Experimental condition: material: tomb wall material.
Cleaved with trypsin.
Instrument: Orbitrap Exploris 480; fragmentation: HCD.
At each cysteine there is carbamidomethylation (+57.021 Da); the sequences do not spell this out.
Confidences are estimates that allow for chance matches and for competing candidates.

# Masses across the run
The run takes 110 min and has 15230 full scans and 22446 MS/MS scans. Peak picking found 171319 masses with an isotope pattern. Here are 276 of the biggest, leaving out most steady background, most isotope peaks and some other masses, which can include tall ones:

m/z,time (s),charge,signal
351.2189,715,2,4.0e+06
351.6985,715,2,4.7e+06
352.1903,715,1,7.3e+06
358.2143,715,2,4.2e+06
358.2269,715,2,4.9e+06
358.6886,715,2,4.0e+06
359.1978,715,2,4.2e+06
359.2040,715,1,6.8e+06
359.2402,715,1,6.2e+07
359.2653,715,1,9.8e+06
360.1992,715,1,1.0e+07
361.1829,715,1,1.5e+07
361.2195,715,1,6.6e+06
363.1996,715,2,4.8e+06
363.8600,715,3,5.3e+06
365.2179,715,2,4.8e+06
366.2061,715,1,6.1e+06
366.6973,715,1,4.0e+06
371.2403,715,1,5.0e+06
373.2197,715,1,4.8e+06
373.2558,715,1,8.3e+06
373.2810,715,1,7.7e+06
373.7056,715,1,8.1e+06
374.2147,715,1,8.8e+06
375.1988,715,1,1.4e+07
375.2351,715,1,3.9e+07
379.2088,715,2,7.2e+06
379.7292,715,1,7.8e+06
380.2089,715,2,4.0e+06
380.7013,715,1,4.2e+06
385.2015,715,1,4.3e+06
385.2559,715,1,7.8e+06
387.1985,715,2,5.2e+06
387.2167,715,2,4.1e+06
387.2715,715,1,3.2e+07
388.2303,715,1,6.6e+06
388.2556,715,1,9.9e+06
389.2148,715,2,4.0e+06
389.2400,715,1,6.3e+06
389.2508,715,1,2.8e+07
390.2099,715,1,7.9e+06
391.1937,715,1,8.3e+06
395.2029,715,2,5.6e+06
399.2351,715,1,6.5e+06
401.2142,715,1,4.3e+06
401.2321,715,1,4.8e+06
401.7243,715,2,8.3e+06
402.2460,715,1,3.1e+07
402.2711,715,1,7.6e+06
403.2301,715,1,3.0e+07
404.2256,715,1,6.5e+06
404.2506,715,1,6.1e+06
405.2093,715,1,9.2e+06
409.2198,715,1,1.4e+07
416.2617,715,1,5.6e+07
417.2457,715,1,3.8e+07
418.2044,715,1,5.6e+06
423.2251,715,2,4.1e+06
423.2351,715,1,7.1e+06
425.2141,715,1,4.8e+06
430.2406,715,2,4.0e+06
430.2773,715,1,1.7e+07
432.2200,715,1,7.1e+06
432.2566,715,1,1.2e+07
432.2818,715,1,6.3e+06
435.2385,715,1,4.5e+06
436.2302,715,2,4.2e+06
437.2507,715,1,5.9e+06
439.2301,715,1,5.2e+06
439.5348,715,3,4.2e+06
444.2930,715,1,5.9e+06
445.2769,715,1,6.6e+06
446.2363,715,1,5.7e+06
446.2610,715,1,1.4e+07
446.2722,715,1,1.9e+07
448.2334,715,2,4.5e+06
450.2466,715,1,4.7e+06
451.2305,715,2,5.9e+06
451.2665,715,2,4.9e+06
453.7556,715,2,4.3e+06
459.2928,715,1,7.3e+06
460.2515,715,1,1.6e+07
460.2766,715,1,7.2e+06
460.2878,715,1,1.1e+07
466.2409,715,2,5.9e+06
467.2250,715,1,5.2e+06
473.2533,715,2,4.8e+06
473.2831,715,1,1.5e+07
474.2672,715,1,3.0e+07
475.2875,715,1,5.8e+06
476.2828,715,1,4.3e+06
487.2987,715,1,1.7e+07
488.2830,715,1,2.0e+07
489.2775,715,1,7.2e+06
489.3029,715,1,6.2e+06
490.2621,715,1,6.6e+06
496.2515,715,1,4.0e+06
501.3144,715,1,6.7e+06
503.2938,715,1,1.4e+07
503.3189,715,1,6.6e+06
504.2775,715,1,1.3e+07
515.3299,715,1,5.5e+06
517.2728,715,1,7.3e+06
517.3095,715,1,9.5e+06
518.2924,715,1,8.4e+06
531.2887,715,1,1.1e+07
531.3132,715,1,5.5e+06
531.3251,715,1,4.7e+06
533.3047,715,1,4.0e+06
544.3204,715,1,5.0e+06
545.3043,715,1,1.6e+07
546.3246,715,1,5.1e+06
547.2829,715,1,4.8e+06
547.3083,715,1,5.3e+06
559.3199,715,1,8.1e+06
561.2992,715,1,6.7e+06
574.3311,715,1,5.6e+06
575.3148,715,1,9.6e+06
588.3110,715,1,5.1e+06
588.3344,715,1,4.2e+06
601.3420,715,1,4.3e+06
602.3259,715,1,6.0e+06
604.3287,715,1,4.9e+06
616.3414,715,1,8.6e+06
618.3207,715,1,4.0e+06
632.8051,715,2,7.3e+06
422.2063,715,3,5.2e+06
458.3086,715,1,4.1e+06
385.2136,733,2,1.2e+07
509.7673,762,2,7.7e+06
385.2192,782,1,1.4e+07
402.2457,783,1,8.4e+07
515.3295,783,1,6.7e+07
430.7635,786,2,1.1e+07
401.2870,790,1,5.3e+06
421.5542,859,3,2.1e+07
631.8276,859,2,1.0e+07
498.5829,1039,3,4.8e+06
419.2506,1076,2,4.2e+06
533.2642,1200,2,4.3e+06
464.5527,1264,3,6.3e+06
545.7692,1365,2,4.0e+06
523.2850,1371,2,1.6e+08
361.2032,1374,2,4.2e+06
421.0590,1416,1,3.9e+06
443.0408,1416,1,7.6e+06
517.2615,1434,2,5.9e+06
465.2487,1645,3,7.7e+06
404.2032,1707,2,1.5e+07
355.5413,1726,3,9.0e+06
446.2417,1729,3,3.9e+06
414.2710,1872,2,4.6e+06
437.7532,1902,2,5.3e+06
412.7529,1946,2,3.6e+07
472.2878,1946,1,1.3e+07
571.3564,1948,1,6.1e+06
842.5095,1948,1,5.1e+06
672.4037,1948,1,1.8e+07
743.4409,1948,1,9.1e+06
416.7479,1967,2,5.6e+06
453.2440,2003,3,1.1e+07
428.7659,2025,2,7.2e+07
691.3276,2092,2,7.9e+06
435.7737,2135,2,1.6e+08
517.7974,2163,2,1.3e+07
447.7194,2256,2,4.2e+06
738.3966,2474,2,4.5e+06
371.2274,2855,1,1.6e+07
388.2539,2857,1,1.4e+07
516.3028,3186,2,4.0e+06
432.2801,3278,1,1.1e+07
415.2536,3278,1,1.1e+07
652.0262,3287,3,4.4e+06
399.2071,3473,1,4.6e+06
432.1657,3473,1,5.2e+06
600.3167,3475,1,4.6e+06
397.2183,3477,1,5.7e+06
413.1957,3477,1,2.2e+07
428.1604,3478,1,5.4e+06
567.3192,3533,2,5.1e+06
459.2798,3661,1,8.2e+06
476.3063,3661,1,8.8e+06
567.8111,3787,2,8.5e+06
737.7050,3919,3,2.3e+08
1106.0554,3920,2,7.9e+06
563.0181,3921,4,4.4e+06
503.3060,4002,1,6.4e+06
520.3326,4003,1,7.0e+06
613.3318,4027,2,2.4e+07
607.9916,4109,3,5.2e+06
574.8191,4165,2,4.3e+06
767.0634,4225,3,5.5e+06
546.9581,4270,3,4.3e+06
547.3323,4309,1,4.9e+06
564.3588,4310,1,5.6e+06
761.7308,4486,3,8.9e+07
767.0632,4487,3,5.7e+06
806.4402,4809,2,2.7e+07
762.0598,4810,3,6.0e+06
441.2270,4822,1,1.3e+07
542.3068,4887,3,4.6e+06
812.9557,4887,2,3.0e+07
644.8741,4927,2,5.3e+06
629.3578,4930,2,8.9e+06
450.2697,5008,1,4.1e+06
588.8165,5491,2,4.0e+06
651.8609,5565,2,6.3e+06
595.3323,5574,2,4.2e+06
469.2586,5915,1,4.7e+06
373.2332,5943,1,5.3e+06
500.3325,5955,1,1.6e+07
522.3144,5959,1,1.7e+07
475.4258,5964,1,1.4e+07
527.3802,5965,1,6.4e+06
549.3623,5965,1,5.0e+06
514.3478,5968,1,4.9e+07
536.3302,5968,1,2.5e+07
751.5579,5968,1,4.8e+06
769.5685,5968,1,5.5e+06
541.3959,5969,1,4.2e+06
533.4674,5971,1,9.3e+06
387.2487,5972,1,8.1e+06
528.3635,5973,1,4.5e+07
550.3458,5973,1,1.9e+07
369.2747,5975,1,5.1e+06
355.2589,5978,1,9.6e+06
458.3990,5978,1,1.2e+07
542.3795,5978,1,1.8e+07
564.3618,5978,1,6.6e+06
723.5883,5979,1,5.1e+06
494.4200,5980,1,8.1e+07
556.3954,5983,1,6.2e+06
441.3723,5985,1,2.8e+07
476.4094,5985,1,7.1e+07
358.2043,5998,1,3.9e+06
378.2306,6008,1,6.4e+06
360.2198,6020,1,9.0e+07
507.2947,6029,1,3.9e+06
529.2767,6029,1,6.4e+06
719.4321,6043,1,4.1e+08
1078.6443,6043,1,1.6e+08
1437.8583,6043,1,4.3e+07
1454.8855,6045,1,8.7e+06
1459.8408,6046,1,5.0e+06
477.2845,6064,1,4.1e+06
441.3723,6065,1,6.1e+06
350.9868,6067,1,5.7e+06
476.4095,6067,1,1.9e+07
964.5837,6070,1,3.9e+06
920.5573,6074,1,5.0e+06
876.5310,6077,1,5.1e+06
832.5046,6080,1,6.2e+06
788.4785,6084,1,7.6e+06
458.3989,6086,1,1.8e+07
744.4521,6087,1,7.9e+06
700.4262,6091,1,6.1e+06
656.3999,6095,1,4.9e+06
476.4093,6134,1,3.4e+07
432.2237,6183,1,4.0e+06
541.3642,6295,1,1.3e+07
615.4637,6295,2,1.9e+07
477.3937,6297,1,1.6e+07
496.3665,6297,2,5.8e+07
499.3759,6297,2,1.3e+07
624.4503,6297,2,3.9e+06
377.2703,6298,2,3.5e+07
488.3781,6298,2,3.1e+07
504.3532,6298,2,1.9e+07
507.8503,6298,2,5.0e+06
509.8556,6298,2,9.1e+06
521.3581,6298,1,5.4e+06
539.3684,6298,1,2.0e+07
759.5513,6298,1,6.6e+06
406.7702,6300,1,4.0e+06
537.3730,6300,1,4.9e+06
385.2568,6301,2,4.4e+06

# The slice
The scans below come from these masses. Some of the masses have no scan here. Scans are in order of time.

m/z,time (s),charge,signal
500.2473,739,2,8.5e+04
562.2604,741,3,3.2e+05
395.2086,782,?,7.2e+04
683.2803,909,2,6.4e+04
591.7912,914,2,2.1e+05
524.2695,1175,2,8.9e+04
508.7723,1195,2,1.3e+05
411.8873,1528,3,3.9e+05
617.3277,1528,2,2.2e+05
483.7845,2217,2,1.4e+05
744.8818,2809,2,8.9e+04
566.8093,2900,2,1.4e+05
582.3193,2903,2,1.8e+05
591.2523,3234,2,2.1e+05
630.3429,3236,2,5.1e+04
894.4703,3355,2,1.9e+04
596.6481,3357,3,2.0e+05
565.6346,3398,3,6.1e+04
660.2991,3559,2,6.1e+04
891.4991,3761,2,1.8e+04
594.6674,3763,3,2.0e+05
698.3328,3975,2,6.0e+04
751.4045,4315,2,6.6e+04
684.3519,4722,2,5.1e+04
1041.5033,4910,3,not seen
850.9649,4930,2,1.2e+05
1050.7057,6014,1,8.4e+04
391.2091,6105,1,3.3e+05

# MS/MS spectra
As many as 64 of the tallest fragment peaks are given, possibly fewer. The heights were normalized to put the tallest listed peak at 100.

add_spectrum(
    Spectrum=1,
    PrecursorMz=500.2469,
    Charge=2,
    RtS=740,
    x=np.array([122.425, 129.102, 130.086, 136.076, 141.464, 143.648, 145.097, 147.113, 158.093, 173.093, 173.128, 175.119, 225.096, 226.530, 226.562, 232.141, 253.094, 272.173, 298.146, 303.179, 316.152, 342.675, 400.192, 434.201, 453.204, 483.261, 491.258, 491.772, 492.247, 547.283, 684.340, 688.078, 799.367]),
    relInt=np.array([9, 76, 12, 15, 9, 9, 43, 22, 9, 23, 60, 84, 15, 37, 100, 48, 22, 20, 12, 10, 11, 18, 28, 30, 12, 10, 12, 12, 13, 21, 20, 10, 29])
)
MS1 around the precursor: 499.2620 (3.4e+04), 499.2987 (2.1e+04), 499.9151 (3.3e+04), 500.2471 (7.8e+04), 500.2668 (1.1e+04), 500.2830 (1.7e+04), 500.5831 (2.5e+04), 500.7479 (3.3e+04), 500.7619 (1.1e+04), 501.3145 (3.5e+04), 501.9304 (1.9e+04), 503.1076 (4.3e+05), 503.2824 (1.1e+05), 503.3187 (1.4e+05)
Shortlist: {"TVDHISDGR": "99%"}
Assigned peaks: 175.119 y1, 173.128 a2, 232.141 y2, 434.201 y4, 799.367 y7, 400.192 y7 2+, 253.094 int. DH, 547.283 y5, 684.340 y6, 342.675 y6 2+, 225.096 int. DH-CO, 453.204 b4, 316.152 b3, 158.093 y1-NH3

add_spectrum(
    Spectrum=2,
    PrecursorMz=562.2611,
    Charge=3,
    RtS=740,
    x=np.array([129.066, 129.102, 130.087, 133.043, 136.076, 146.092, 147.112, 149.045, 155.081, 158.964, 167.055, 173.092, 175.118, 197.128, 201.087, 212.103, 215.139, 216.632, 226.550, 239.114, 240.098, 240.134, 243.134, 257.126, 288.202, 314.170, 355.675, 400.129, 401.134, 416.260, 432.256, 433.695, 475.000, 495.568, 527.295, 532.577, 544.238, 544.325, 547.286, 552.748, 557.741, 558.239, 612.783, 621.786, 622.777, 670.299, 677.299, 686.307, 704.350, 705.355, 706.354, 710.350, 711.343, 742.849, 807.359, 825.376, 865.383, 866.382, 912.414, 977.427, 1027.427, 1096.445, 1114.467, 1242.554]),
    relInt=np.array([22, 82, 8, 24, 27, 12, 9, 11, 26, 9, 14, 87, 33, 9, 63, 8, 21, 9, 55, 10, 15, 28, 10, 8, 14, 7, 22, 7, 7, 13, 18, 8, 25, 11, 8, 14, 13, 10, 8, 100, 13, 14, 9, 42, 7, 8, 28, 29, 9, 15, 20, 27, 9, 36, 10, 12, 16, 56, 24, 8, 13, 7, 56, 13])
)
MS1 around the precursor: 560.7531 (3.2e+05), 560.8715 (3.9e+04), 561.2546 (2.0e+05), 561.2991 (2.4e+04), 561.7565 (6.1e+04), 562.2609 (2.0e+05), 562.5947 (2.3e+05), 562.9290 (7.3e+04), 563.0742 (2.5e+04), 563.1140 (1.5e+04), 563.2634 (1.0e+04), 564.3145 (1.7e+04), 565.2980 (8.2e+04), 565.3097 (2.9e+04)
Shortlist: {"AEIEKSDSDYDREK": "99%"}
Assigned peaks: 173.092 a2, 129.102 y1-H2O, 201.087 b2, 1114.467 y9, 621.786 y10 2+, 742.849 y12 2+, 686.307 y11 2+, 677.299 y11-H2O 2+, 136.076 immonium Y, 710.350 y5, 912.414 y7, 355.675 y5 2+, 215.139 int. EI-CO, 432.256 y3, 558.239 y9 2+ isotope, 1242.554 y10, 1027.427 y8, 557.741 y9 2+, 825.376 y6, 495.568 y12 3+, 807.359 y13 2+, 243.134 int. EI, 147.112 y1, 216.632 y3 2+, 612.783 y10-H2O 2+, 547.286 y4, 130.087 y1-NH3, 1096.445 y9-H2O, 314.170 b3

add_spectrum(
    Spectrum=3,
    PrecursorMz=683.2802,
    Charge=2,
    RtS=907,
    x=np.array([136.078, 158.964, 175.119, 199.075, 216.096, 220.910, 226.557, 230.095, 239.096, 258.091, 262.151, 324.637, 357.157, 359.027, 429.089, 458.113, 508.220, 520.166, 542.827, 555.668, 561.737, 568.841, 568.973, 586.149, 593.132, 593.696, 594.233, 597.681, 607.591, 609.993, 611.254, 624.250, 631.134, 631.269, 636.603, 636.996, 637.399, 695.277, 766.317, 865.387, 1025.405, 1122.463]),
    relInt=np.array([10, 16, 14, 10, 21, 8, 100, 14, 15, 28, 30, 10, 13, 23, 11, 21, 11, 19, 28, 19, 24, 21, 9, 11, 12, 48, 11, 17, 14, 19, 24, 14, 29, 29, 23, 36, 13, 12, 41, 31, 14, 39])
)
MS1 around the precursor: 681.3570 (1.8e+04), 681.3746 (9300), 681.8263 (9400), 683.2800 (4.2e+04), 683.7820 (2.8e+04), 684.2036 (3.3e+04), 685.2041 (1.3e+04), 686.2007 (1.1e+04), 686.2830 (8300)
Shortlist: {"NEPCVATCGDSR": "99%"}
Assigned peaks: 766.317 y7, 1122.463 y10, 865.387 y8, 262.151 y2, 561.737 y10 2+, 216.096 a2, 1025.405 y9, 175.119 y1, 357.157 int. PCV, 695.277 y6, 594.233 y5

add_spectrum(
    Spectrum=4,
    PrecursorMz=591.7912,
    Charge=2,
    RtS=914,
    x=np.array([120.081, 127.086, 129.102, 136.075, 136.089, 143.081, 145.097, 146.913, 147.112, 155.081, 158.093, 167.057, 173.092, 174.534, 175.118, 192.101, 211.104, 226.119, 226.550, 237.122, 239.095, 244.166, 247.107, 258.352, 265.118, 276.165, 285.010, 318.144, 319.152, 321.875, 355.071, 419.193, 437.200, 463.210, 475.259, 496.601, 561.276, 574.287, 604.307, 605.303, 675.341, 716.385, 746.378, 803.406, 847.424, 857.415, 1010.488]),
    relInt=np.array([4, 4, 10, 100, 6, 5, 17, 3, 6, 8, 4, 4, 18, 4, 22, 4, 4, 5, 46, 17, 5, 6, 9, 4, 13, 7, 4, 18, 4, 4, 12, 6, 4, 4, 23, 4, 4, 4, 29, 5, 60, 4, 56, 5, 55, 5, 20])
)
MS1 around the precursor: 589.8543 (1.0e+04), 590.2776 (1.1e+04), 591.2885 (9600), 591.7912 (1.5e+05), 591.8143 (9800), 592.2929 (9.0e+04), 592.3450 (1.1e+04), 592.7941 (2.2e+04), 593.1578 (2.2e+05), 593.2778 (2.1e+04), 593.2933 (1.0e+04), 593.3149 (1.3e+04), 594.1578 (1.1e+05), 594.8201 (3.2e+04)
Shortlist: {"ATYTAAEAQTR": "99%"}
Assigned peaks: 136.075 immonium Y, 675.341 y6, 746.378 y7, 847.424 y8, 604.307 y5, 475.259 y4, 175.118 y1, 1010.488 y9, 173.092 b2, 318.144 b3-H2O, 145.097 a2, 237.122 int. TY-CO, 265.118 int. TY, 247.107 int. TY-H2O, 155.081 b2-H2O, 276.165 y2, 419.193 b4-H2O, 143.081 int. AA, 437.200 b4, 158.093 y1-NH3

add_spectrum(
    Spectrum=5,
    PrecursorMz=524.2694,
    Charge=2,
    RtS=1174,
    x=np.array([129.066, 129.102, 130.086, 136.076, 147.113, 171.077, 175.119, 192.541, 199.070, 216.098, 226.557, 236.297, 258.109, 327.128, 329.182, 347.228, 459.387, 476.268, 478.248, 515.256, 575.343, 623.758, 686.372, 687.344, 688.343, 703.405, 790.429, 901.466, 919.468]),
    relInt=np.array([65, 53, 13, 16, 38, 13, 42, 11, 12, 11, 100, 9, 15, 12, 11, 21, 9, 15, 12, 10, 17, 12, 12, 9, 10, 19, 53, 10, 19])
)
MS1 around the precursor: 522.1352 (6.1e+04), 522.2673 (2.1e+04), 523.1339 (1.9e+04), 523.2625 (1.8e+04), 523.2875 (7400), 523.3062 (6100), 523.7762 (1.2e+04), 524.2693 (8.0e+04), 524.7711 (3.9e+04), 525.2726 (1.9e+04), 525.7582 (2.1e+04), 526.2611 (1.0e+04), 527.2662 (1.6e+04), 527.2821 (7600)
Shortlist: {"GAESQVESIK": "99%"}
Assigned peaks: 129.066 b2, 129.102 y1-H2O, 790.429 y7, 147.113 y1, 347.228 y3, 919.468 y8, 703.405 y6, 575.343 y5, 476.268 y4, 258.109 b3, 130.086 y1-NH3, 686.372 y6-NH3, 327.128 b4-H2O, 216.098 int. SQ, 515.256 p-H2O 2+, 901.466 y8-H2O

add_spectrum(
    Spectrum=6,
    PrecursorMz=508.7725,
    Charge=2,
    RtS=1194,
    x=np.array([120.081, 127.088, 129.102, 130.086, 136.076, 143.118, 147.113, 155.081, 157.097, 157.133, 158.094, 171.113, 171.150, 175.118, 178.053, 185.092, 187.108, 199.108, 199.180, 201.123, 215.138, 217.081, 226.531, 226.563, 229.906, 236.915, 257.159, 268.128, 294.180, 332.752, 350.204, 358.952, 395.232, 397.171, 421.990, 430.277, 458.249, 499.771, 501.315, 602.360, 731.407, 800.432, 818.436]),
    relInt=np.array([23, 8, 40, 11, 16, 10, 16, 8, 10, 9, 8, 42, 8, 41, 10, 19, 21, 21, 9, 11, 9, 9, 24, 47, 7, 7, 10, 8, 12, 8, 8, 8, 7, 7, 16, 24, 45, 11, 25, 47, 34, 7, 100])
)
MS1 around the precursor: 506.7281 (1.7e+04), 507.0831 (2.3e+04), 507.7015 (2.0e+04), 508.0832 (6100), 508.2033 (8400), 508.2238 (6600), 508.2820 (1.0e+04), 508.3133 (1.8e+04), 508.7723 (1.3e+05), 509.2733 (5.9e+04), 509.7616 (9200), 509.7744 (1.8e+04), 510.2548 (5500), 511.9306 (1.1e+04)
Shortlist: {"TPSETAALAR": "99%"}
Assigned peaks: 818.436 y8, 602.360 y6, 458.249 y9 2+, 171.113 a2, 175.118 y1, 731.407 y7, 501.315 y5, 430.277 y4, 199.108 b2, 185.092 int. PS, 499.771 p-H2O 2+, 157.097 int. PS-CO, 217.081 int. SE, 158.094 y1-NH3, 268.128 b3-H2O, 397.171 b4-H2O, 800.432 y8-H2O

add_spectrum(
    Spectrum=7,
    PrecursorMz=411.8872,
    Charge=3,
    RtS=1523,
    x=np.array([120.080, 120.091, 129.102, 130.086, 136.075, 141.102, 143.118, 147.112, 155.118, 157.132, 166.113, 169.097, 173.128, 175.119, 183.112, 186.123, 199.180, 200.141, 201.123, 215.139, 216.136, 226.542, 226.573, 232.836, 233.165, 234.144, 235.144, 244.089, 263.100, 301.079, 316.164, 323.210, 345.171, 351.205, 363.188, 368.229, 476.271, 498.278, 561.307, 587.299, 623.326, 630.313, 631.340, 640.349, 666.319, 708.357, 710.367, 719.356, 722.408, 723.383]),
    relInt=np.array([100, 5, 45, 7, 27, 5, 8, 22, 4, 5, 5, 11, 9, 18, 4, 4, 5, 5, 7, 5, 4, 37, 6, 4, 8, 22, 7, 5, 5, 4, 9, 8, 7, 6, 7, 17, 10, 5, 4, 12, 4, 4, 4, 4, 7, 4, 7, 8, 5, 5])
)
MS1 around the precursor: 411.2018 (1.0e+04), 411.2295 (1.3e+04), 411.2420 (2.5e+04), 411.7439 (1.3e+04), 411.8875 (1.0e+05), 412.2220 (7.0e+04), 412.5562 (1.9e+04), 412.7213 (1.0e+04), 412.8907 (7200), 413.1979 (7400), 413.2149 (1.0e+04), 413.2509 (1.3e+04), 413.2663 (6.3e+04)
Shortlist: {"KAPAFDQLESK": "99%"}
Assigned peaks: 120.080 immonium F, 129.102 y1-H2O, 234.144 y2, 147.112 y1, 368.229 b4, 587.299 y5-NH3, 169.097 int. AP, 476.271 y4, 316.164 int. PAF, 719.356 y6, 363.188 y3, 130.086 y1-NH3, 351.205 b4-NH3, 141.102 int. AP-CO, 200.141 b2, 263.100 int. FD, 216.136 y2-H2O, 183.112 b2-NH3

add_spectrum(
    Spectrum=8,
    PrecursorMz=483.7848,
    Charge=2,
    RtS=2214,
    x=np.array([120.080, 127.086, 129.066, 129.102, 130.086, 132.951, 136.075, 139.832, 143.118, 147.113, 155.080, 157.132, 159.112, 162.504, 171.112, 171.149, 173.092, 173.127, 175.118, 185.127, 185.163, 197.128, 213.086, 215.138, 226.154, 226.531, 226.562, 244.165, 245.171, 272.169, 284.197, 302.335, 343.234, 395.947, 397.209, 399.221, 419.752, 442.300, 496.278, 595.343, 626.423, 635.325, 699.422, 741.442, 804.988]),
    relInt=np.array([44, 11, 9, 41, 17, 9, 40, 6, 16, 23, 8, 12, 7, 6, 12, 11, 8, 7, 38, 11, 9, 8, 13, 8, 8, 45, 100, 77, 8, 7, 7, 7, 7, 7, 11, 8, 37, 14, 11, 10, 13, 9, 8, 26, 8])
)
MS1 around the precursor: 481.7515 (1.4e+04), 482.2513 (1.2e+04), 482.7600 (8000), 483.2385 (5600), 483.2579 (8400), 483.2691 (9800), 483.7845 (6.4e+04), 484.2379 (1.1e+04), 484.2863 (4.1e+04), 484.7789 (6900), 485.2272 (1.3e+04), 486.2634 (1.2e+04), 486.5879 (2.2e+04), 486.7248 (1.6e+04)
Shortlist: {"AGPDAIVVPK": "99%"}
Assigned peaks: 244.165 y2, 129.102 y1-H2O, 419.752 y8 2+, 741.442 y7, 147.113 y1, 130.086 y1-NH3, 442.300 y4, 626.423 y6, 397.209 int. PDAI, 496.278 int. PDAIV, 595.343 int. PDAIVV, 129.066 b2, 399.221 int. DAIV, 226.154 y2-H2O, 284.197 int. AIV, 343.234 y3

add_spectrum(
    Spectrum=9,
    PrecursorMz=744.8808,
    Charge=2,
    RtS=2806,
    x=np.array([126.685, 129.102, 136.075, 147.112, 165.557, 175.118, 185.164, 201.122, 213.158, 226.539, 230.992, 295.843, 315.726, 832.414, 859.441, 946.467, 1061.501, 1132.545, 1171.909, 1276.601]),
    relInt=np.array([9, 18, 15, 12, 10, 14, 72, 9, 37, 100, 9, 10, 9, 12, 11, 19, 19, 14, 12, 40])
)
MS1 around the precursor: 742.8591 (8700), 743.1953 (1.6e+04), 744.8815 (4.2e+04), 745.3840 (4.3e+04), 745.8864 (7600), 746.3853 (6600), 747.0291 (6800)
Shortlist: {"VLGSADSLNQDLEK": "90%"}
Assigned peaks: 185.164 a2, 1276.601 y12, 213.158 b2, 946.467 y8, 1061.501 y9, 129.102 y1-H2O, 1132.545 y10, 147.112 y1, 859.441 y7, 201.122 int. SL

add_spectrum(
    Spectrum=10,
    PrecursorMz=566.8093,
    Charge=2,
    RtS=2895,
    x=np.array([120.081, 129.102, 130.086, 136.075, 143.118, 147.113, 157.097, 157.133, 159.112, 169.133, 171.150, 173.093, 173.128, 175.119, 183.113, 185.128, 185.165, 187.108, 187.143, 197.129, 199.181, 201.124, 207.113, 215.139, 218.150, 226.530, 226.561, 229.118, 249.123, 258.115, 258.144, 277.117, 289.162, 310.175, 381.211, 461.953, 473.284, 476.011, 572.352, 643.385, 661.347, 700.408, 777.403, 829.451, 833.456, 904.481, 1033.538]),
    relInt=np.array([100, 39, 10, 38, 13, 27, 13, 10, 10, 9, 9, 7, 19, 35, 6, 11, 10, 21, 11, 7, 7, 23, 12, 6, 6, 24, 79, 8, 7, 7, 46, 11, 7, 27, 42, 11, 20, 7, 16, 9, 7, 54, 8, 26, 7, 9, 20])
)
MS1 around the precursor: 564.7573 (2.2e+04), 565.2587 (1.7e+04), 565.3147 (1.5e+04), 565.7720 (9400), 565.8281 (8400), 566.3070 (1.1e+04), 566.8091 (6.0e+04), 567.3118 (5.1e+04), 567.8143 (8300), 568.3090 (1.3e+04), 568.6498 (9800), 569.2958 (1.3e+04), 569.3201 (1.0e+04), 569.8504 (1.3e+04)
Shortlist: {"VGFEGAVAINR": "99%"}
Assigned peaks: 120.081 immonium F, 700.408 y7, 129.102 a2, 175.119 y1, 829.451 y8, 1033.538 y10, 473.284 y4, 572.352 y5, 157.097 b2, 643.385 y6, 289.162 y2

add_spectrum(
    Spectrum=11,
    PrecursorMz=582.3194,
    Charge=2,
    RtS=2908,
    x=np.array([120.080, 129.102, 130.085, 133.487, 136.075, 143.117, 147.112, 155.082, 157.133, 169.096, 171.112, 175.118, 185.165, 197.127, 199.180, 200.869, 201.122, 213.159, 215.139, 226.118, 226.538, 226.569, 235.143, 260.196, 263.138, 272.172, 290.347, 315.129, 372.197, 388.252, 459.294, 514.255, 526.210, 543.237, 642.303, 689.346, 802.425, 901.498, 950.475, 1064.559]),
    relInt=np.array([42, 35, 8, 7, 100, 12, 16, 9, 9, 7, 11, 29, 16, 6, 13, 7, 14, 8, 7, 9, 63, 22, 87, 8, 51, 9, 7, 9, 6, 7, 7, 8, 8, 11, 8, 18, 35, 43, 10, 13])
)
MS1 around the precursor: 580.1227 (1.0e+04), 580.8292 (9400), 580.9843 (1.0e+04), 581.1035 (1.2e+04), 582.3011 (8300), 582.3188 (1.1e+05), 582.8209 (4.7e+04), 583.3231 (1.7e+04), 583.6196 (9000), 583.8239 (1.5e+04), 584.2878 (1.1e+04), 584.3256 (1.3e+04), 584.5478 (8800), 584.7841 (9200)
Shortlist: {"VYVIDDAQIK": "99%"}
Assigned peaks: 136.075 immonium Y, 235.143 a2, 263.138 b2, 901.498 y8, 129.102 y1-H2O, 802.425 y7, 689.346 y6, 185.165 int. VI-CO, 147.112 y1, 1064.559 y9, 315.129 int. DAQ, 260.196 y2, 213.159 int. VI, 130.085 y1-NH3, 459.294 y4, 388.252 y3

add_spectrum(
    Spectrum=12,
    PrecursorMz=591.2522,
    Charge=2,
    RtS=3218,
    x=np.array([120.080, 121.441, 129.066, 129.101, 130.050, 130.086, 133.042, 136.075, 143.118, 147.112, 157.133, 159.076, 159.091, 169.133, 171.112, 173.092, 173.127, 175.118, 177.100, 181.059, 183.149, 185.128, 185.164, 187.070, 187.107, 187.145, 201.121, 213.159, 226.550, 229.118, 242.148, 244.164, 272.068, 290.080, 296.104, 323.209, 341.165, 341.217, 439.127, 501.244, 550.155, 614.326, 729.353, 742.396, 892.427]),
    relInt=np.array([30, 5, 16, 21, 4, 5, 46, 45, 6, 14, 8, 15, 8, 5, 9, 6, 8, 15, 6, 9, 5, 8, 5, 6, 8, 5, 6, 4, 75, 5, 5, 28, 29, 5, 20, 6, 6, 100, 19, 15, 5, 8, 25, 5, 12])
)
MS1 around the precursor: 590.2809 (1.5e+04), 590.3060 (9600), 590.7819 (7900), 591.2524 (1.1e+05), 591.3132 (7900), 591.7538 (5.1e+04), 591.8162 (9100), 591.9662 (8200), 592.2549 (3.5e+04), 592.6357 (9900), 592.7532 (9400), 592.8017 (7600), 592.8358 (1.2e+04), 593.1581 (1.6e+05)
Shortlist: {"(ac)-SCYDLCPPK": "99%"}
Assigned peaks: 341.217 y3, 133.042 immonium C(cam), 136.075 immonium Y, 272.068 b2-H2O, 244.164 y2, 729.353 y6, 129.101 y1-H2O, 439.127 int. CYD, 501.244 y4, 147.112 y1, 892.427 y7, 614.326 y5, 323.209 y3-H2O, 201.121 int. DL-CO, 290.080 b2, 130.086 y1-NH3, 550.155 b4-H2O, 229.118 int. DL, 130.050 b1

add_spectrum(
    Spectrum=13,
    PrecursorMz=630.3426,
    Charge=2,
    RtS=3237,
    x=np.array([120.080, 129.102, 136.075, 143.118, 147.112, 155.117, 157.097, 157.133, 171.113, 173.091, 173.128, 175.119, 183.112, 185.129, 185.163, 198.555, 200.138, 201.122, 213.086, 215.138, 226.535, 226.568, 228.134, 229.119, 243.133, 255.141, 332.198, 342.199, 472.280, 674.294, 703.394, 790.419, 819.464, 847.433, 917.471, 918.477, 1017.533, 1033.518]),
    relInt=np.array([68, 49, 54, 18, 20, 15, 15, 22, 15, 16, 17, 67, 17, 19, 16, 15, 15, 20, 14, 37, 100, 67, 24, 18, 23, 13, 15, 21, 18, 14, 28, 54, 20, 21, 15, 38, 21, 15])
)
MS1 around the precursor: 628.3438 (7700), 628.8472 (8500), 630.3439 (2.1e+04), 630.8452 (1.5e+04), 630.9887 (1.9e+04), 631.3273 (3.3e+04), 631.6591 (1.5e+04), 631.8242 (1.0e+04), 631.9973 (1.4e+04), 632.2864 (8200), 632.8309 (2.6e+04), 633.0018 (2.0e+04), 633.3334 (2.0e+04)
Shortlist: {"ELVQSGMVAIGR": "80%"}
Assigned peaks: 175.119 y1, 790.419 y8, 918.477 y9, 215.138 a2, 703.394 y7, 243.133 b2, 1017.533 y10, 342.199 b3

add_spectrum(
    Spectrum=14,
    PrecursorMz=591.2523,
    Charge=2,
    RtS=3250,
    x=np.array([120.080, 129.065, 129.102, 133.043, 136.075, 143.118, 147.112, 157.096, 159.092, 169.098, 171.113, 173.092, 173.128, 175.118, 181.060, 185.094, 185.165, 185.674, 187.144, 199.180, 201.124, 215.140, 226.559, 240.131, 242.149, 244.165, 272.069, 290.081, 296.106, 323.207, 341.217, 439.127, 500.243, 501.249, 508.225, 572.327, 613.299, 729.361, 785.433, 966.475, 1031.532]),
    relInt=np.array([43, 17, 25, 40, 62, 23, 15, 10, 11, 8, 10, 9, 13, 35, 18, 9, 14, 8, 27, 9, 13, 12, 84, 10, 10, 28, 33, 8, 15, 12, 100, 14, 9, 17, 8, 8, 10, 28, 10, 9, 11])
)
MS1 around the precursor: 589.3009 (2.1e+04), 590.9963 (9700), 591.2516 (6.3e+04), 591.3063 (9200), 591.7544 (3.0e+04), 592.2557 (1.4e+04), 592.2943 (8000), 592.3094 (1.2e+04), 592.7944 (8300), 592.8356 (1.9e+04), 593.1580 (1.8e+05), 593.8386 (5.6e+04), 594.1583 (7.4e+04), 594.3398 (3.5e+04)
Same precursor as scan 12. Shared peaks include scan 12's b2, y1, y2, y3, y4 and y6.
Shortlist: {"(ac)-SCYDLCPPK": "99%"}
Assigned peaks: 341.217 y3, 136.075 immonium Y, 133.043 immonium C(cam), 272.069 b2-H2O, 729.361 y6, 244.165 y2, 129.102 y1-H2O, 501.249 y4, 147.112 y1, 439.127 int. CYD, 323.207 y3-H2O, 290.081 b2

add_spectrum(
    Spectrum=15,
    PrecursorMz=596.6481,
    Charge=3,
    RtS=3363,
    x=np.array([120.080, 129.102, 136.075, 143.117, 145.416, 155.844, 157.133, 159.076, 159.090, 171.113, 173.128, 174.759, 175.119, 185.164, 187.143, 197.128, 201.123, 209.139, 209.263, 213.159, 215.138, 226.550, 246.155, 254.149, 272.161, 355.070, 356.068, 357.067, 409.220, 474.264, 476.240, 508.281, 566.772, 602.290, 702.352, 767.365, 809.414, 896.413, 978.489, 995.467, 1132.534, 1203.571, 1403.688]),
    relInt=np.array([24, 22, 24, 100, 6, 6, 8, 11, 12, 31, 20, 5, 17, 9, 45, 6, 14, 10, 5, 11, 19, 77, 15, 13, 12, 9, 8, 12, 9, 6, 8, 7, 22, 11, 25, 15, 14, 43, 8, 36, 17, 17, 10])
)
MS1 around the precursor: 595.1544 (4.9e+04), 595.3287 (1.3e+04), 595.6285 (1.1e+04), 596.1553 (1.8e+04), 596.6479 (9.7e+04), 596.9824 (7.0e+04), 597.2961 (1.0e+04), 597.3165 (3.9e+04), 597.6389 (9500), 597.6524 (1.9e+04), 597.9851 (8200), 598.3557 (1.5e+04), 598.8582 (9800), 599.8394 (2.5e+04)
Shortlist: {"GITISIAHVEYQTEAR": "99%"}
Assigned peaks: 143.117 a2, 187.143 int. IT-CO, 896.413 y7, 995.467 y8, 171.113 b2, 702.352 y12 2+, 136.075 immonium Y, 566.772 y9 2+, 173.128 int. IS-CO, 215.138 int. IT, 175.119 y1, 1132.534 y9, 1203.571 y10, 767.365 y6, 246.155 y2, 201.123 int. IS, 809.414 y14 2+, 254.149 b3-H2O, 272.161 b3, 602.290 y10 2+, 1403.688 y12, 409.220 int. SIAH, 476.240 y4, 197.128 int. IT-H2O

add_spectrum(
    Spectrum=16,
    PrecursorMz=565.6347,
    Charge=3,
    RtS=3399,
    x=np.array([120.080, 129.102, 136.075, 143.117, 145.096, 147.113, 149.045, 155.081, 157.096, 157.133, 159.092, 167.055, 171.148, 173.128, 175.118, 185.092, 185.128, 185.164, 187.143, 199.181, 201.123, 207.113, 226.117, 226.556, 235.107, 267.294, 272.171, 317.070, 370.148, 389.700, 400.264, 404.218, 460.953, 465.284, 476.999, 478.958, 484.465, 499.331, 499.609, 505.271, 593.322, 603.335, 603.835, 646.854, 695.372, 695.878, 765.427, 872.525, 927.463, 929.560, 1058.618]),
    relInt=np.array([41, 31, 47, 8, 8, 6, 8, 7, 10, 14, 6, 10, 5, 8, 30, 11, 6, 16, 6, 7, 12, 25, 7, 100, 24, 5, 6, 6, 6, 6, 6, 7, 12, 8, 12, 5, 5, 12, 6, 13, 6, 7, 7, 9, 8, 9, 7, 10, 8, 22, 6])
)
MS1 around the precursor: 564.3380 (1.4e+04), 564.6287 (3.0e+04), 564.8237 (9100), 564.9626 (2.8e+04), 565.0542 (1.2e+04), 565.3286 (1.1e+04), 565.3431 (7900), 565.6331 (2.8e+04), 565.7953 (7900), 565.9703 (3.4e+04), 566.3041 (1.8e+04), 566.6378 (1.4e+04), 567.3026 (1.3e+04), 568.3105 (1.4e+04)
Shortlist: {"YAAPSFEGPYIVKPR": "99%"}
Assigned peaks: 136.075 immonium Y, 120.080 immonium F, 175.118 y1, 207.113 a2, 235.107 b2, 929.560 y8, 499.331 y4, 872.525 y7, 695.878 y12 2+ isotope, 646.854 y11 2+, 465.284 y8 2+, 695.372 y12 2+, 603.835 y10 2+ isotope, 603.335 y10 2+, 400.264 y3, 272.171 y2, 1058.618 y9

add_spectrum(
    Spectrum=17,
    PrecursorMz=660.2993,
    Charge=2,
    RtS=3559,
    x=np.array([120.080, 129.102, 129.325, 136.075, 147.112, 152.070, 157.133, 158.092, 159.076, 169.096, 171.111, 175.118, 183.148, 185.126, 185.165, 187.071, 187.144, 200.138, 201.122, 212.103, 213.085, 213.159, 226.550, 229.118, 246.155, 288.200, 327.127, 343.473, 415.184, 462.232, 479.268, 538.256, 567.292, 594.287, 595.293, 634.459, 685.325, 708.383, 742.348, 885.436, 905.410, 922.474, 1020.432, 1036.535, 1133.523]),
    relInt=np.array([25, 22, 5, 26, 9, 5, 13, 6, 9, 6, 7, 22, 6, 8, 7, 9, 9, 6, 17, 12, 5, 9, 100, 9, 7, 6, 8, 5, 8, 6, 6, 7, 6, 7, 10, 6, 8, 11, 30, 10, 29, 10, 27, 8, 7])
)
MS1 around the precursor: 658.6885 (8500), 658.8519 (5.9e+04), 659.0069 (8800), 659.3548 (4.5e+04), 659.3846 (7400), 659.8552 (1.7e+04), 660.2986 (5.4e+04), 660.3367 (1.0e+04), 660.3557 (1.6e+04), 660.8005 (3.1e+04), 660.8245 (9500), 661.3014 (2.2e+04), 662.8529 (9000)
Shortlist: {"ADIDYGFYEAR": "99%"}
Assigned peaks: 742.348 y6, 905.410 y7, 1020.432 y8, 136.075 immonium Y, 120.080 immonium F, 175.118 y1, 159.076 a2, 187.071 b2, 415.184 b4, 685.325 y5, 538.256 y4, 1133.523 y9, 246.155 y2, 158.092 y1-NH3

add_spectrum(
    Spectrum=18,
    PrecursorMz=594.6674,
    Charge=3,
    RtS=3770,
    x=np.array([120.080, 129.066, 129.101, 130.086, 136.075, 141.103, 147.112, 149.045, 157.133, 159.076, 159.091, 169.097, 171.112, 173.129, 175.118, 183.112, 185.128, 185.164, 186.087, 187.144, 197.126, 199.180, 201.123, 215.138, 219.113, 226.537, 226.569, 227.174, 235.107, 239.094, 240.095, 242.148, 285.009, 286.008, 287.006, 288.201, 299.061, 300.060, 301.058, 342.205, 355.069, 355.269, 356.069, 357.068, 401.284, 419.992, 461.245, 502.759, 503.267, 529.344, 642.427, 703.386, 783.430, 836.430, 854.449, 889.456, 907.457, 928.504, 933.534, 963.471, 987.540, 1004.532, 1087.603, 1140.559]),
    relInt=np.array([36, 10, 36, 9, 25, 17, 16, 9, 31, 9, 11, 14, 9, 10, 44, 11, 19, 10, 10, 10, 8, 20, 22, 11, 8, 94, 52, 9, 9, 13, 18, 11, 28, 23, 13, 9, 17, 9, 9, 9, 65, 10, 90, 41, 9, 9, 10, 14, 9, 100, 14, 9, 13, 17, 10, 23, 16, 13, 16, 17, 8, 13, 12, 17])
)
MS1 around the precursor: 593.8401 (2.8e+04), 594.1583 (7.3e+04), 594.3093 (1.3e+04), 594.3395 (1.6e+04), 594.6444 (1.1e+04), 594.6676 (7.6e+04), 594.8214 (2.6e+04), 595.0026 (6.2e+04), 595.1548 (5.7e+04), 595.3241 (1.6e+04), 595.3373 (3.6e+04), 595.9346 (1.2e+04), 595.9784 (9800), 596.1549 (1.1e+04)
Shortlist: {"KLLDQGQAGDNIGALIR": "99%"}
Assigned peaks: 529.344 y5, 175.118 y1, 1140.559 b11, 642.427 y6, 928.504 y9, 783.430 b7, 355.269 b3, 401.284 y3, 288.201 y2

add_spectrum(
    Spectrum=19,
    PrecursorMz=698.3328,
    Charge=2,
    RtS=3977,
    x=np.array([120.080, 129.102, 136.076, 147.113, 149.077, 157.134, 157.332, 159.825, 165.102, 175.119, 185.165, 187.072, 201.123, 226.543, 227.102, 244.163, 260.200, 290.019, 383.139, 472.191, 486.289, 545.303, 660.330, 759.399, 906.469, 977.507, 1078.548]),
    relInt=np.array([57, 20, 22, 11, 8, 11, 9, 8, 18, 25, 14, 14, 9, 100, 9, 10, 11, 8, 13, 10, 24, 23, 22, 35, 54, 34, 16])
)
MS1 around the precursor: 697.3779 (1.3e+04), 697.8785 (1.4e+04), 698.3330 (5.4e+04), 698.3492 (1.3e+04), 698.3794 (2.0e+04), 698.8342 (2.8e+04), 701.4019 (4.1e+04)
Shortlist: {"EGMTAFVDLQER": "99%"}
Assigned peaks: 120.080 immonium F, 906.469 y7, 759.399 y6, 977.507 y8, 175.119 y1, 545.303 y4, 660.330 y5, 1078.548 y9, 187.072 b2, 472.191 b5-H2O

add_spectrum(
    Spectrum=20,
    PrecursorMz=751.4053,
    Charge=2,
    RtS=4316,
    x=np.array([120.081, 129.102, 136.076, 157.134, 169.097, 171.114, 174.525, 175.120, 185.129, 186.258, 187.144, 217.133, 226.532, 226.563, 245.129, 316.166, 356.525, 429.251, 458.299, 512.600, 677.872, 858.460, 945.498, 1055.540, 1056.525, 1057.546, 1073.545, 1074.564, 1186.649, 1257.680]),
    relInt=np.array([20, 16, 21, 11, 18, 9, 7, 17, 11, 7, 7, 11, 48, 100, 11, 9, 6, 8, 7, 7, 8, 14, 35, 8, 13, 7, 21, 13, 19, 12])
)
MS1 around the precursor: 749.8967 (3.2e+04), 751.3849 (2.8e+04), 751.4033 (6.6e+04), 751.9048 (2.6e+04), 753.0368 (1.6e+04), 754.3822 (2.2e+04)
Shortlist: {"FPALQSGEVDVLAR": "99%"}
Assigned peaks: 945.498 y9, 1073.545 y10, 120.081 immonium F, 1186.649 y11, 169.097 int. PA, 175.120 y1, 858.460 y8, 1056.525 y10-NH3, 1257.680 y12, 245.129 b2, 217.133 a2, 185.129 int. AL, 157.134 int. AL-CO, 316.166 b3, 429.251 b4, 1055.540 y10-H2O, 677.872 y13 2+, 458.299 y4

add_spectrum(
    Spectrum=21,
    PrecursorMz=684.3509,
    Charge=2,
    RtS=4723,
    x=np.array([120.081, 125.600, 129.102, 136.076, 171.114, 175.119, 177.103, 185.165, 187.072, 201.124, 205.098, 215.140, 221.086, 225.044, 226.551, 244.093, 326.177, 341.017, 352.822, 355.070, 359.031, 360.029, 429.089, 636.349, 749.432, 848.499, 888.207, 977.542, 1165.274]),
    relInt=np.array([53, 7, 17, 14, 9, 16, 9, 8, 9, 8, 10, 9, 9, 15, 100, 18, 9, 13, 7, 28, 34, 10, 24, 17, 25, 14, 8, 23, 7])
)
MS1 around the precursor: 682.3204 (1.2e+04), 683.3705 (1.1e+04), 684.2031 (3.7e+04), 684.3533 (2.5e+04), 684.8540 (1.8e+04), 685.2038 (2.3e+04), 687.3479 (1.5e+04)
Shortlist: {"DAGFEVIYQGIR": "99%"}
Assigned peaks: 120.081 immonium F, 749.432 y6, 977.542 y8, 244.093 b3, 636.349 y5, 175.119 y1, 136.076 immonium Y, 848.499 y7, 187.072 b2

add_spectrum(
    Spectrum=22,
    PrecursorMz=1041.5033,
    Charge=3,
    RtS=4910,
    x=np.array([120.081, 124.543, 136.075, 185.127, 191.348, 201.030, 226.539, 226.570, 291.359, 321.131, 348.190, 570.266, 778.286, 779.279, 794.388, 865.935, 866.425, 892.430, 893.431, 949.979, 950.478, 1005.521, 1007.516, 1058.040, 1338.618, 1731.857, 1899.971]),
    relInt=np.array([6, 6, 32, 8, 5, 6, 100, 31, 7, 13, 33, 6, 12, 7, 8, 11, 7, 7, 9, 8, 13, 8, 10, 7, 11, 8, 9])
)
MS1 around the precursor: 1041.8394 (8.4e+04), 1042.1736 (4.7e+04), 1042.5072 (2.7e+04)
Shortlist: {"AIYVPADDYTDPAPATTFAHLDATTELSR": "90%"}
Assigned peaks: 348.190 b3, 136.075 immonium Y, 950.478 y18 2+ isotope, 1338.618 y25 2+, 865.935 y16 2+, 185.127 b2, 949.979 y18 2+, 1005.521 y9, 892.430 y8, 120.081 immonium F

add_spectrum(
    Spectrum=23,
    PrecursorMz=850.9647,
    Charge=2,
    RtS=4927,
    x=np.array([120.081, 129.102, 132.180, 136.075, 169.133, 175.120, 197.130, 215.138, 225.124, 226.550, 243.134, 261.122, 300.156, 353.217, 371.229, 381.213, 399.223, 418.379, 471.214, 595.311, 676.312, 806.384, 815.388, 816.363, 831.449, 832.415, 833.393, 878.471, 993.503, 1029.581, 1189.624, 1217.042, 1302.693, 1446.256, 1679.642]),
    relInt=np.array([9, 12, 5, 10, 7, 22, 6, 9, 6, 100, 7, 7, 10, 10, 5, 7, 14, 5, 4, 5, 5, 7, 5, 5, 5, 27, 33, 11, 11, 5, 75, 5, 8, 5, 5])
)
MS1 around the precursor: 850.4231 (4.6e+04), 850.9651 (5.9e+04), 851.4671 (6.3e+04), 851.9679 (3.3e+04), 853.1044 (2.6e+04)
Shortlist: {"EIGVIPVDSSFSPVVR": "90%"}
Assigned peaks: 1189.624 y11, 175.120 y1, 399.223 b4, 878.471 y8, 993.503 y9, 300.156 b3, 215.138 a2, 120.081 immonium F, 1302.693 y12, 243.134 b2, 169.133 int. PV-CO, 381.213 b4-H2O, 197.130 int. PV, 225.124 b2-H2O, 595.311 y11 2+, 371.229 a4

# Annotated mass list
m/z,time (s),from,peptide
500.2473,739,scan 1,TVDHISDGR
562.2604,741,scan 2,AEIEKSDSDYDREK
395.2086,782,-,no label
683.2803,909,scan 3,NEPCVATCGDSR
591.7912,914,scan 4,ATYTAAEAQTR
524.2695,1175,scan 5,GAESQVESIK
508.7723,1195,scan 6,TPSETAALAR
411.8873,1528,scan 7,KAPAFDQLESK
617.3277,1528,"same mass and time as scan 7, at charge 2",KAPAFDQLESK
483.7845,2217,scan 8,AGPDAIVVPK
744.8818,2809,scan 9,VLGSADSLNQDLEK
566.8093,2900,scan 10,VGFEGAVAINR
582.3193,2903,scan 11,VYVIDDAQIK
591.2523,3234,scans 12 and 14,(ac)-SCYDLCPPK
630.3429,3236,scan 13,ELVQSGMVAIGR (uncertain)
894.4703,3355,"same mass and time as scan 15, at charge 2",GITISIAHVEYQTEAR
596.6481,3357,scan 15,GITISIAHVEYQTEAR
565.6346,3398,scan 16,YAAPSFEGPYIVKPR
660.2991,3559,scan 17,ADIDYGFYEAR
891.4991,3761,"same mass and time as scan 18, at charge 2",KLLDQGQAGDNIGALIR
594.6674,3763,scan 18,KLLDQGQAGDNIGALIR
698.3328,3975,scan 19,EGMTAFVDLQER
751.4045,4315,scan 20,FPALQSGEVDVLAR
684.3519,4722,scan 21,DAGFEVIYQGIR
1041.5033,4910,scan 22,AIYVPADDYTDPAPATTFAHLDATTELSR
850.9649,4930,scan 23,EIGVIPVDSSFSPVVR
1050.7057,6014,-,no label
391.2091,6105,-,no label